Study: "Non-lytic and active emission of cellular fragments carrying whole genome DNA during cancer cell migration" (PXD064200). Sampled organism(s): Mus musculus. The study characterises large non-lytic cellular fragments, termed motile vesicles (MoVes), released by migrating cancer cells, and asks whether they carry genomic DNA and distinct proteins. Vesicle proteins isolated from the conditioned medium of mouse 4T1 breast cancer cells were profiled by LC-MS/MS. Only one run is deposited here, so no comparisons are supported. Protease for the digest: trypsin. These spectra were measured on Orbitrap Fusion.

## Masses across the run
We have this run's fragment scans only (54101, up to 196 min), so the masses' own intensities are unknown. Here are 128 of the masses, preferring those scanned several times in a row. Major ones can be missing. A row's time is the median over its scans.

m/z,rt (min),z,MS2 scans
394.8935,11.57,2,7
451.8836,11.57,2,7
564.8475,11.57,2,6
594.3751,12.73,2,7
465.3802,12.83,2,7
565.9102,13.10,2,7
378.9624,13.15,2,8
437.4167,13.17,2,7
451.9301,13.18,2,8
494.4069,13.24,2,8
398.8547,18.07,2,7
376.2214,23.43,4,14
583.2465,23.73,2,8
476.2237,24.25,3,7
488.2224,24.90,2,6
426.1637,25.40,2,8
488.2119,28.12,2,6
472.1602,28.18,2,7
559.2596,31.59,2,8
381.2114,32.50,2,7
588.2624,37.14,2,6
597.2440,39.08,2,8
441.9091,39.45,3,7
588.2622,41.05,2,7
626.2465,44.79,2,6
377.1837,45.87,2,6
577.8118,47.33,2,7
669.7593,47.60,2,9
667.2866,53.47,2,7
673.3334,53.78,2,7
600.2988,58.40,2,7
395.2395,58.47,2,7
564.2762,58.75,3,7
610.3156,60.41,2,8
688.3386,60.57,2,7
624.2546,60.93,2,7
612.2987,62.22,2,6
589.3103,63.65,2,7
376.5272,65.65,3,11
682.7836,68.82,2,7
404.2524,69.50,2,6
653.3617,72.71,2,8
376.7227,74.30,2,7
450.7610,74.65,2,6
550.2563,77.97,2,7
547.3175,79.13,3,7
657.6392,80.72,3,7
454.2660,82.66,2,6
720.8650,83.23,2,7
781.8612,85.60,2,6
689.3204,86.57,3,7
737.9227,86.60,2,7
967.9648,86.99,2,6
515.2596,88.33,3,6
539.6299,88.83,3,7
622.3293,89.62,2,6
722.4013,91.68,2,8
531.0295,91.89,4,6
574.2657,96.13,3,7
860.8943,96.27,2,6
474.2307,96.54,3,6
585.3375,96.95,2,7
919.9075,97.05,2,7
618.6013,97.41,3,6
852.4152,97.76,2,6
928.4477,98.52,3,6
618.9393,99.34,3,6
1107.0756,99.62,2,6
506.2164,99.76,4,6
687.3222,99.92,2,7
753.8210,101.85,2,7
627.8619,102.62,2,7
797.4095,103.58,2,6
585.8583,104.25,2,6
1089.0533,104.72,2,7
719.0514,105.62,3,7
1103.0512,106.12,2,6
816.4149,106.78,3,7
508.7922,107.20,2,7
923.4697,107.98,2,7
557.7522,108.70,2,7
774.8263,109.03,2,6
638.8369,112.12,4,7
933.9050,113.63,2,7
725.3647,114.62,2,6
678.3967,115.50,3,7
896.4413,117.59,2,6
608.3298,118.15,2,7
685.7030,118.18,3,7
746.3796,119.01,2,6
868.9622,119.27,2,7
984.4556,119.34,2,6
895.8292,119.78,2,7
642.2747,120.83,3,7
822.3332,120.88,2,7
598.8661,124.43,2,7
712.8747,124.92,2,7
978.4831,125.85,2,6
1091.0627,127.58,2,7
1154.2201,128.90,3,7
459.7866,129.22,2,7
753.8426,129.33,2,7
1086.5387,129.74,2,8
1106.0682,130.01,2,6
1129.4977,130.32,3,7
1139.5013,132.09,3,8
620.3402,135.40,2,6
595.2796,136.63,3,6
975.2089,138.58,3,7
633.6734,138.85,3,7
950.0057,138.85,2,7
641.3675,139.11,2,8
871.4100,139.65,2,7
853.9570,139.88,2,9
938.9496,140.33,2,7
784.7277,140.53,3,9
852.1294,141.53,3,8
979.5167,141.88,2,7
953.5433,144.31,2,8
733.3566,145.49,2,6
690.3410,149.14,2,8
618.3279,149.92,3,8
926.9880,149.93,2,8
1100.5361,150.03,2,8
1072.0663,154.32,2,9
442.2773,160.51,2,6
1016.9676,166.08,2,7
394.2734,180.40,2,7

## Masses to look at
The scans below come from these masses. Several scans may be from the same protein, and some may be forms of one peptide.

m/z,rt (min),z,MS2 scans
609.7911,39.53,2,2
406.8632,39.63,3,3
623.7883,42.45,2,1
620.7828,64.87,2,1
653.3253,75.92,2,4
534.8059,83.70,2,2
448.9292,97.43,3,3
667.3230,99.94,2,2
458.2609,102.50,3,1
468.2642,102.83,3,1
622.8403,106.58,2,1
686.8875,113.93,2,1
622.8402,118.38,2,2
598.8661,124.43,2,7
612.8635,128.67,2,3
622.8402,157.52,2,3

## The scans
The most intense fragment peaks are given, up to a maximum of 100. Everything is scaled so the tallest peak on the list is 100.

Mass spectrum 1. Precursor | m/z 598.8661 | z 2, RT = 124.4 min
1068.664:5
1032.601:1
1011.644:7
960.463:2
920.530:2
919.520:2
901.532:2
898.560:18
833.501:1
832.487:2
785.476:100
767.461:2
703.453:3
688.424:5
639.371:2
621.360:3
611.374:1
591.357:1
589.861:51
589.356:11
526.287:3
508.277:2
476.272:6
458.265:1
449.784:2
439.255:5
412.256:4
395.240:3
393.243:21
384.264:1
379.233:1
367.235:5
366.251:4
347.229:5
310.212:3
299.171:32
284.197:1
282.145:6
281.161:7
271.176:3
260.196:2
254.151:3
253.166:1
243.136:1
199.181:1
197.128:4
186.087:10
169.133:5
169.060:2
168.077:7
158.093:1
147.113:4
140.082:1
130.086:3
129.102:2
Fragment matches:
147.113: y1
260.196: y2
347.229: y3
476.272: y4
589.356: y5
688.424: y6
785.476: y7
393.243: y7^2+
898.560: y8
449.784: y8^2+
1011.644: y9
1068.664: y10
186.087: b2
299.171: b3
412.256: b4
129.102: y1-18
130.086: y1-17
458.265: y4-18
767.461: y7-18
168.077: b2-18
169.060: b2-17
281.161: b3-18
282.145: b3-17
703.453: b7-18
832.487: b8-18
919.520: b9-18
1032.601: b10-18
158.093: a2
271.176: a3
589.861: prec-18^2+
169.133: internal PV-28
197.128: internal PV
243.136: internal LE
284.197: internal GLL
310.212: internal LPV
439.255: internal PVLE
526.287: internal PVLES
639.371: internal PVLESL
920.530: b9-18 iso1
Top candidate: QGLLPVLESLK, 99%
Source protein: Apolipoprotein A-I (APOA1, P15497, Bos taurus), a common contaminant

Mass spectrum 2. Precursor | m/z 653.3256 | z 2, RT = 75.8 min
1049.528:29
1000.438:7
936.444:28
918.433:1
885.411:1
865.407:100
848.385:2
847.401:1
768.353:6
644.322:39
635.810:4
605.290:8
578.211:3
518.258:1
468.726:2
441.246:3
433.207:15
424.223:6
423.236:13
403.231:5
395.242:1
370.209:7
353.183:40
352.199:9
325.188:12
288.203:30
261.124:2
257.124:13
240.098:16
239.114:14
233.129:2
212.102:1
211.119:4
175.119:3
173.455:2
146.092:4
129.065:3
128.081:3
Fragment matches:
175.119: y1
288.203: y2
403.231: y3
518.258: y4
605.290: y5
768.353: y6
865.407: y7
433.207: y7^2+
936.444: y8
468.726: y8^2+
1049.528: y9
257.124: b2
370.209: b3
441.246: b4
847.401: y7-18
848.385: y7-17
918.433: y8-18
239.114: b2-18
240.098: b2-17
352.199: b3-18
353.183: b3-17
423.236: b4-18
424.223: b4-17
885.411: b8-18
1000.438: b9-18
644.322: prec-18^2+
233.129: internal PY-28
261.124: internal PY
578.211: internal PYSDD
Top candidate: QQLAPYSDDLR, 99%
Source protein: Apolipoprotein A-I (APOA1, P15497, Bos taurus), a common contaminant

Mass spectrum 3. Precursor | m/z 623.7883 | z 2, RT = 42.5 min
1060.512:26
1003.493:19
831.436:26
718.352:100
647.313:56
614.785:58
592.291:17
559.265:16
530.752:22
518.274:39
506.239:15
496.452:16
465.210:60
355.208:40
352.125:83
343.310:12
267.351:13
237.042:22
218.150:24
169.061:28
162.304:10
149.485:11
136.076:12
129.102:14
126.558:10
Fragment matches:
218.150: y2
355.208: y3
518.274: y4
647.313: y5
718.352: y6
831.436: y7
1003.493: y9
1060.512: y10
530.752: y10^2+
559.265: y11^2+
129.102: y1-18
169.061: b2-18
614.785: prec-18^2+
136.076: immonium Y
Top candidate: EGGGS[Formyl]LAEYHAK, 85%; something unlisted, 15%
Source protein: Apolipoprotein A-I (APOA1, P15497, Bos taurus), a common contaminant

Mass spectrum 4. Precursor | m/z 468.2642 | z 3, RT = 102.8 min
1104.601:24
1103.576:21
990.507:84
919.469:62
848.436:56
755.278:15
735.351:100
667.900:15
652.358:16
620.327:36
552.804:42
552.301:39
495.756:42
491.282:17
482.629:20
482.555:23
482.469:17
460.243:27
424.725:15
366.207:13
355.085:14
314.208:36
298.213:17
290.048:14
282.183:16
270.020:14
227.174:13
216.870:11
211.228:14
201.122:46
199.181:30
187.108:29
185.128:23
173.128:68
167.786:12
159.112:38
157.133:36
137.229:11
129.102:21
Fragment matches:
491.282: y4
620.327: y5
735.351: y6
848.436: y7
424.725: y7^2+
919.469: y8
460.243: y8^2+
990.507: y9
495.756: y9^2+
1103.576: y10
552.301: y10^2+
652.358: y12^2+
187.108: b2
129.102: y1-18
282.183: b3-18
159.112: a2
157.133: internal LA-28
173.128: internal SI-28
185.128: internal LA
199.181: internal IL-28
201.122: internal SI
227.174: internal IL
298.213: internal ILA
314.208: internal SIL
552.804: y10^2+ iso1
Top candidate: VSILAAIDEASK[Carboxymethyl]K, 70%; something unlisted, 30%
Source protein: Apolipoprotein A-I (APOA1, P15497, Bos taurus), a common contaminant, if the peptide is right

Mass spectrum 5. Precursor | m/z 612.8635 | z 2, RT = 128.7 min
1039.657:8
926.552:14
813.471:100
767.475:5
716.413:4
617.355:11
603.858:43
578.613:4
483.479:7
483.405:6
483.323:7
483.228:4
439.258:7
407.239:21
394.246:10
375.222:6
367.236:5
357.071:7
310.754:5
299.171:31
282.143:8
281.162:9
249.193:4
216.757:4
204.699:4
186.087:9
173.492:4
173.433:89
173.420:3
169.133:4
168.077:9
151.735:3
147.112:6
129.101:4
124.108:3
Compared with scan 1, the neutral mass is about 27.99 Da heavier. Recurring here: that scan's b2, b3 and y1. Moved by the same mass, divided by the ion's charge: that scan's y3 to 375.222, y5 to 617.355, y6 to 716.413, y7 to 813.471, y7^2+ to 407.239.
Fragment matches:
147.112: y1
375.222: y3
617.355: y5
716.413: y6
813.471: y7
407.239: y7^2+
926.552: y8
186.087: b2
299.171: b3
129.101: y1-18
168.077: b2-18
281.162: b3-18
282.143: b3-17
394.246: b4-18
603.858: prec-18^2+
439.258: internal PVLE
Top candidate: QGLLPVLES[Formyl]LK, 90%
Source protein: Apolipoprotein A-I (APOA1, P15497, Bos taurus), a common contaminant

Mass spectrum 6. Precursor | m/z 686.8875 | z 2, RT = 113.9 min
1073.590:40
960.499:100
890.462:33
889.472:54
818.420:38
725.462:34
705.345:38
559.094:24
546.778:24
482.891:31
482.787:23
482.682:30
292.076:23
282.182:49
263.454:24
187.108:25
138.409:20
Fragment matches:
705.345: y6
818.420: y7
889.472: y8
960.499: y9
1073.590: y10
187.108: b2
282.182: b3-18
Top candidate: VSILAAIDEAS[Formyl]KK, 55%; VSILAAIDEASK[Formyl]K, 20%; VSILAAIDEASKK[Formyl], 5%; something unlisted, 20%
Source protein: Apolipoprotein A-I (APOA1, P15497, Bos taurus), a common contaminant

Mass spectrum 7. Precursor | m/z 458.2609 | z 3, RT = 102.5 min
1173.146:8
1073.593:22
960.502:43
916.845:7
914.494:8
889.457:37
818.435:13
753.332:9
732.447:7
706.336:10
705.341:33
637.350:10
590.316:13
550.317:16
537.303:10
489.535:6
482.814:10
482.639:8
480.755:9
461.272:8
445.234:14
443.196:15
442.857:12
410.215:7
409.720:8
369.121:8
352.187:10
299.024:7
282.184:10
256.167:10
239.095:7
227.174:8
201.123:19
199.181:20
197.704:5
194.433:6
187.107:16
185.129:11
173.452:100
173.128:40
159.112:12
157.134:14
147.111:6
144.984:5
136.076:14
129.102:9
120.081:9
Fragment matches:
147.111: y1
461.272: y4
590.316: y5
705.341: y6
818.435: y7
409.720: y7^2+
889.457: y8
445.234: y8^2+
960.502: y9
480.755: y9^2+
1073.593: y10
537.303: y10^2+
637.350: y12^2+
187.107: b2
129.102: y1-18
282.184: b3-18
159.112: a2
256.167: internal LAA
Top candidate: VSILAAIDEAS[Formyl]KK, 90%
Source protein: Apolipoprotein A-I (APOA1, P15497, Bos taurus), a common contaminant

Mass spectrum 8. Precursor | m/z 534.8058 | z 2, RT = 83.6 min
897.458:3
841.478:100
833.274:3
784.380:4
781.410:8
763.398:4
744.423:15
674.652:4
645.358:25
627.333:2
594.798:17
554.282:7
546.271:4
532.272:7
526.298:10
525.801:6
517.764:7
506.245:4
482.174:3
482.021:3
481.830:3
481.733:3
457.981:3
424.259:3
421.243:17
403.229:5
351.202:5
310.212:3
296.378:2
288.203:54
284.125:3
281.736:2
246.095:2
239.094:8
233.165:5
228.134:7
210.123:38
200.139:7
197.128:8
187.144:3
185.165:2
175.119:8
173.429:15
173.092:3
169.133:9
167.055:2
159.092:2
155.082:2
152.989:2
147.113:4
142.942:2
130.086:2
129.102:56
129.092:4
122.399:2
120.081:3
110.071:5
Fragment matches:
175.119: y1
288.203: y2
403.229: y3
532.272: y4
645.358: y5
744.423: y6
841.478: y7
421.243: y7^2+
228.134: b2
424.259: b4
781.410: b7
210.123: b2-18
763.398: b7-18
200.139: a2
525.801: prec-18^2+
526.298: prec-17^2+
169.133: internal PV-28
197.128: internal PV
310.212: internal PVL
554.282: internal PVLED
Top candidate: [Formyl]-AKPVLEDLR, 80%; something unlisted, 20%
Source protein: Apolipoprotein A-I (APOA1, P15497, Bos taurus), a common contaminant, if the peptide is right

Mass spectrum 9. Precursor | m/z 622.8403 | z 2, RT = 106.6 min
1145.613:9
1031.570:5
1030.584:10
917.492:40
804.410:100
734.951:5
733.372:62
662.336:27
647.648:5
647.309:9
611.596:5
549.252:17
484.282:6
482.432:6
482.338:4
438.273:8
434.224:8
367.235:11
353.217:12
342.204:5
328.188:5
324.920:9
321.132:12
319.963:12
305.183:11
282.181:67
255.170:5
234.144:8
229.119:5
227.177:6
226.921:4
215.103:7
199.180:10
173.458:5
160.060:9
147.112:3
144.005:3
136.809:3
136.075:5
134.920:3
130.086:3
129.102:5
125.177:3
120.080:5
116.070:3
Fragment matches:
147.112: y1
234.144: y2
305.183: y3
434.224: y4
549.252: y5
662.336: y6
733.372: y7
804.410: y8
917.492: y9
1030.584: y10
1145.613: y11
215.103: b2
328.188: b3
129.102: y1-18
130.086: y1-17
199.180: internal IL-28
227.177: internal IL
229.119: internal S[Formyl]I
342.204: internal S[Formyl]IL
Top candidate: VS[Formyl]ILAAIDEASK, 75%; [Formyl]-VSILAAIDEASK, 15%
Source protein: Apolipoprotein A-I (APOA1, P15497, Bos taurus), a common contaminant

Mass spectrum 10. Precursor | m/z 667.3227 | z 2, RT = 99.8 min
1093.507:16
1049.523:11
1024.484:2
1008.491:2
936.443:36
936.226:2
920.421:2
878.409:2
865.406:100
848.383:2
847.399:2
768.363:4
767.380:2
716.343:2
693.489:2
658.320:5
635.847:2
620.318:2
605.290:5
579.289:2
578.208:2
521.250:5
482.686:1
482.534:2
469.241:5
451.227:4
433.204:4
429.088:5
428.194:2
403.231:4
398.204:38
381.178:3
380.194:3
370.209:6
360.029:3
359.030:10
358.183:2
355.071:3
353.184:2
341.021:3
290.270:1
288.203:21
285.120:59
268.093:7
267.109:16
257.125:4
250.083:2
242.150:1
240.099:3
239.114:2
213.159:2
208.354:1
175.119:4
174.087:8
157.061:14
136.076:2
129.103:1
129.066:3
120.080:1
Against scan 2, the neutral mass is about 27.99 Da heavier. Recurring here: scan 2's y1, y2, y3, y5, y7, y7^2+, y8 and y9. Shifted by that mass: that scan's b2 to 285.120, b3 to 398.204, b4 to 469.241.
Fragment matches:
175.119: y1
288.203: y2
403.231: y3
605.290: y5
865.406: y7
433.204: y7^2+
936.443: y8
1049.523: y9
157.061: b1
285.120: b2
398.204: b3
469.241: b4
847.399: y7-18
848.383: y7-17
267.109: b2-18
268.093: b2-17
380.194: b3-18
381.178: b3-17
451.227: b4-18
129.066: a1
257.125: a2
370.209: a3
658.320: prec-18^2+
242.150: internal QL
578.208: internal PYSDD
136.076: immonium Y
Top candidate: [Formyl]-QQLAPYSDDLR, 90%
Source protein: Apolipoprotein A-I (APOA1, P15497, Bos taurus), a common contaminant

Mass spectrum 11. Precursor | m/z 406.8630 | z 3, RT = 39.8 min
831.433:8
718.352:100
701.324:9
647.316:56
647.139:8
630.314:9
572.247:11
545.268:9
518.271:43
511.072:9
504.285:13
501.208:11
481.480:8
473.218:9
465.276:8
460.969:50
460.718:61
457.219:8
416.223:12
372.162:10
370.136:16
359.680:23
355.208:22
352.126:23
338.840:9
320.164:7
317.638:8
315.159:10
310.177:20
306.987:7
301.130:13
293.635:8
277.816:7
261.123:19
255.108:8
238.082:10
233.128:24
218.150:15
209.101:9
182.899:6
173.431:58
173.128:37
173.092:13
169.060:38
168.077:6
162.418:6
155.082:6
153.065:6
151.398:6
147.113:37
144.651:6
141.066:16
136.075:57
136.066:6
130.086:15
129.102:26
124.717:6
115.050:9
Compared with scan 3, the neutral mass is about 27.99 Da lighter. Recurring here: scan 3's y2, y3, y4, y5, y6 and y7. Moved by the same mass, divided by the ion's charge: that scan's y11^2+ to 545.268.
Fragment matches:
147.113: y1
218.150: y2
355.208: y3
518.271: y4
647.316: y5
718.352: y6
359.680: y6^2+
831.433: y7
416.223: y7^2+
545.268: y11^2+
129.102: y1-18
130.086: y1-17
315.159: y5-18^2+
169.060: b2-18
370.136: b5-18
115.050: internal GG
209.101: internal HA
301.130: internal YH
501.208: internal AEYH
136.075: immonium Y
Top candidate: EGGGSLAEYHAK, 99%
Source protein: Apolipoprotein A-I (APOA1, P15497, Bos taurus), a common contaminant

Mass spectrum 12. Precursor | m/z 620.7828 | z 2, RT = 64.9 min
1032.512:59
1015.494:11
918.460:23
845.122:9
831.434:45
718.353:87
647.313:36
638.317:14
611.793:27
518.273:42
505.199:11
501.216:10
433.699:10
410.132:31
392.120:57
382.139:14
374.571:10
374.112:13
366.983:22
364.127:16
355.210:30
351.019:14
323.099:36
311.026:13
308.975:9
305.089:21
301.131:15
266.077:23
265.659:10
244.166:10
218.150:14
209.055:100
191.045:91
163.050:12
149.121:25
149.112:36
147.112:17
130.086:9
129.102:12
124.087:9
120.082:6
Relative to scan 11, the neutral mass is about 21.98 Da heavier. The peaks in common include that scan's y1, y2, y3, y4, y5, y6 and y7.
Fragment matches:
147.112: y1
218.150: y2
355.210: y3
518.273: y4
647.313: y5
718.353: y6
831.434: y7
918.460: y8
1032.512: y10
209.055: b2
266.077: b3
323.099: b4
410.132: b5
129.102: y1-18
130.086: y1-17
1015.494: y10-17
191.045: b2-18
305.089: b4-18
392.120: b5-18
505.199: b6-18
301.131: internal YH
Top candidate: EGGGSLAEYHAK and a sodium ion in place of a proton (+21.982 Da), position not fixed by the fragments, 90%
Source protein: Apolipoprotein A-I (APOA1, P15497, Bos taurus), a common contaminant

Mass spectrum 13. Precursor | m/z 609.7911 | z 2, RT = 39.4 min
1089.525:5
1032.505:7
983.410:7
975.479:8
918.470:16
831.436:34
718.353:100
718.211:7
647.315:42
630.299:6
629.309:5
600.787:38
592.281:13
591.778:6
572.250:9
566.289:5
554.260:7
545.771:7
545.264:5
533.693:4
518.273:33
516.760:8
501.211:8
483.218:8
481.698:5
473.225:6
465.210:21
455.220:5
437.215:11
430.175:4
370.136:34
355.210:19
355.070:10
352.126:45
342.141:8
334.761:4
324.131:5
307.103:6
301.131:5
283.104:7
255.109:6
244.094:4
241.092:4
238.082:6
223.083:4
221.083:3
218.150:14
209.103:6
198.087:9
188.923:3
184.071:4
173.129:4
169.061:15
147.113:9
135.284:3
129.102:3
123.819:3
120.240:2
Same neutral mass as scan 11, in a different charge state and at about the same time. Recurring here: that scan's y1, y2, y3, y4, y5, y6, y7 and y11^2+.
Fragment matches:
147.113: y1
218.150: y2
355.210: y3
518.273: y4
647.315: y5
718.353: y6
831.436: y7
918.470: y8
975.479: y9
1032.505: y10
516.760: y10^2+
1089.525: y11
545.264: y11^2+
244.094: b3
129.102: y1-18
629.309: y5-18
169.061: b2-18
283.104: b4-18
370.136: b5-18
483.218: b6-18
554.260: b7-18
983.410: b10-18
600.787: prec-18^2+
209.103: internal HA
301.131: internal YH
430.175: internal EYH
501.211: internal AEYH
Top candidate: EGGGSLAEYHAK, 99%
Source protein: Apolipoprotein A-I (APOA1, P15497, Bos taurus), a common contaminant

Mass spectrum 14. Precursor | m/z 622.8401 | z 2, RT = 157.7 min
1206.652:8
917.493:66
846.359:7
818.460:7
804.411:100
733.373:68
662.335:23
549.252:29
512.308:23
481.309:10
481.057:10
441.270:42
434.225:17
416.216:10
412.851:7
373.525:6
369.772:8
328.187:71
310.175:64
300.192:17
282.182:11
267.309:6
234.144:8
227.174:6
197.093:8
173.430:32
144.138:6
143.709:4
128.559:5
Fragment matches:
234.144: y2
434.225: y4
549.252: y5
662.335: y6
733.373: y7
804.411: y8
917.493: y9
328.187: b3
441.270: b4
512.308: b5
416.216: y4-18
197.093: b2-18
310.175: b3-18
300.192: a3
227.174: internal IL
Top candidate: [Formyl]-VSILAAIDEASK, 90%
Source protein: Apolipoprotein A-I (APOA1, P15497, Bos taurus), a common contaminant

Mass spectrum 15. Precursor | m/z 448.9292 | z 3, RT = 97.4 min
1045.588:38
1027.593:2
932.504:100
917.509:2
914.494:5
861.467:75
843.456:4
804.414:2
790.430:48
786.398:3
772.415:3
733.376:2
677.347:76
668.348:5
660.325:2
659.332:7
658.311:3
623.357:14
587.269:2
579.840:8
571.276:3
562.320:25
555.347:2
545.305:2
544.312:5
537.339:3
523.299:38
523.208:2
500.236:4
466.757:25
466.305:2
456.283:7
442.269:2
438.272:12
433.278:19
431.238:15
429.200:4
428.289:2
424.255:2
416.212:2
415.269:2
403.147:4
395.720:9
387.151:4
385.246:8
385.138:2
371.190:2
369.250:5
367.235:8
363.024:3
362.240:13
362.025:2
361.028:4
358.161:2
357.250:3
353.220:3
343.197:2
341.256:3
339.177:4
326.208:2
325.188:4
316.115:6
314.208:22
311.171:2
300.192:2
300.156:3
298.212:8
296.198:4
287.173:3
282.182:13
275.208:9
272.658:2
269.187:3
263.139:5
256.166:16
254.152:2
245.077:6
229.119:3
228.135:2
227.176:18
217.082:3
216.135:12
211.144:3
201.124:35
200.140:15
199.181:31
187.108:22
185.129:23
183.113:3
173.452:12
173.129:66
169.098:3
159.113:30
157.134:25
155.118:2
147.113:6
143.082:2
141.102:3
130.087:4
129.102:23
Compared with scan 7, the neutral mass is about 28.00 Da lighter. The peaks in common include scan 7's b2 and y1. Shifted by that mass, divided by the ion's charge: that scan's y4 to 433.278, y5 to 562.320, y6 to 677.347, y7 to 790.430, y7^2+ to 395.720.
Fragment matches:
147.113: y1
275.208: y2
362.240: y3
433.278: y4
562.320: y5
677.347: y6
339.177: y6^2+
790.430: y7
395.720: y7^2+
861.467: y8
431.238: y8^2+
932.504: y9
466.757: y9^2+
1045.588: y10
523.299: y10^2+
579.840: y11^2+
623.357: y12^2+
187.108: b2
300.192: b3
555.347: b6
129.102: y1-18
130.087: y1-17
415.269: y4-18
544.312: y5-18
272.658: y5-18^2+
659.332: y6-18
660.325: y6-17
772.415: y7-18
843.456: y8-18
914.494: y9-18
169.098: b2-18
282.182: b3-18
466.305: b5-18
537.339: b6-18
159.113: a2
143.082: internal AA
157.134: internal LA-28
173.129: internal SI-28
183.113: internal SI-18
185.129: internal LA
199.181: internal IL-28
201.124: internal SI
216.135: internal SK
217.082: internal DE-28
227.176: internal IL
229.119: internal ID
245.077: internal DE
256.166: internal LAA
287.173: internal ASK
296.198: internal SIL-18
298.212: internal ILA
300.156: internal AID
314.208: internal SIL
316.115: internal DEA
358.161: internal IDE
369.250: internal ILAA
371.190: internal AAID
385.246: internal SILA
403.147: internal DEAS
416.212: internal EASK
429.200: internal AIDE
Top candidate: VSILAAIDEASKK, 99%
Source protein: Apolipoprotein A-I (APOA1, P15497, Bos taurus), a common contaminant

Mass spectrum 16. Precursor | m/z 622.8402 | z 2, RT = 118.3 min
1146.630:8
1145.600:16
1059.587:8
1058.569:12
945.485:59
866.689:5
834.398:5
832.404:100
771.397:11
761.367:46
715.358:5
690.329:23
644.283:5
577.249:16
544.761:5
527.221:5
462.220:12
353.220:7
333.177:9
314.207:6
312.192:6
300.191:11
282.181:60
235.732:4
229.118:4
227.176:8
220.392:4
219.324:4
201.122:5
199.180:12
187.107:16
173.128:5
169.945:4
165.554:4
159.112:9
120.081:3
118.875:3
Against scan 7, this peptide measures about 128.10 Da lighter. Shared peaks include that scan's b2. Shifted by that mass: scan 7's y4 to 333.177 (y3 here), y5 to 462.220 (y4 here), y6 to 577.249 (y5 here), y7 to 690.329 (y6 here), y8 to 761.367 (y7 here).
Fragment matches:
333.177: y3
462.220: y4
577.249: y5
690.329: y6
761.367: y7
832.404: y8
945.485: y9
1058.569: y10
1145.600: y11
187.107: b2
300.191: b3
282.181: b3-18
159.112: a2
173.128: internal SI-28
199.180: internal IL-28
201.122: internal SI
227.176: internal IL
229.118: internal ID
314.207: internal SIL
Top candidate: VSILAAIDEAS[Formyl]K, 90%
Source protein: Apolipoprotein A-I (APOA1, P15497, Bos taurus), a common contaminant

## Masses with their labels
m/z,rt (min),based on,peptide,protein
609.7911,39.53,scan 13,EGGGSLAEYHAK,"APOA1 of Bos taurus, a contaminant"
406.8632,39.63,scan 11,EGGGSLAEYHAK,"APOA1 of Bos taurus, a contaminant"
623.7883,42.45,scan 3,EGGGS[Formyl]LAEYHAK,"APOA1 of Bos taurus, a contaminant"
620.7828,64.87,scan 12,EGGGSLAEYHAK + a sodium ion in place of a proton (+21.982 Da) (site open),"APOA1 of Bos taurus, a contaminant"
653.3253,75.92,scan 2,QQLAPYSDDLR,"APOA1 of Bos taurus, a contaminant"
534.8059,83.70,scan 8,[Formyl]-AKPVLEDLR (uncertain),"APOA1 of Bos taurus, a contaminant, if the peptide is right"
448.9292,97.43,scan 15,VSILAAIDEASKK,"APOA1 of Bos taurus, a contaminant"
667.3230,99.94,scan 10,[Formyl]-QQLAPYSDDLR,"APOA1 of Bos taurus, a contaminant"
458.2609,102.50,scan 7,VSILAAIDEAS[Formyl]KK,"APOA1 of Bos taurus, a contaminant"
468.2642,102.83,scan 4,VSILAAIDEASK[Carboxymethyl]K (uncertain),"APOA1 of Bos taurus, a contaminant, if the peptide is right"
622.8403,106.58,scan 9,VS[Formyl]ILAAIDEASK (site uncertain),"APOA1 of Bos taurus, a contaminant"
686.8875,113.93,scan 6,VSILAAIDEAS[Formyl]KK (site uncertain),"APOA1 of Bos taurus, a contaminant"
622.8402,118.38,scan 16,VSILAAIDEAS[Formyl]K,"APOA1 of Bos taurus, a contaminant"
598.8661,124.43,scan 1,QGLLPVLESLK,"APOA1 of Bos taurus, a contaminant"
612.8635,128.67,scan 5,QGLLPVLES[Formyl]LK,"APOA1 of Bos taurus, a contaminant"
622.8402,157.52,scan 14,[Formyl]-VSILAAIDEASK,"APOA1 of Bos taurus, a contaminant"

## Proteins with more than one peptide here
- Scans 1, 2, 3, 5, 6, 7, 9, 10, 11, 12, 13, 14, 15 and 16: 5 peptides of Apolipoprotein A-I (APOA1, P15497, Bos taurus), a common contaminant. These scans cover residues 184-194, 206-217 and 238-261 of its 265 residues. Scans 4 and 8 may belong here too.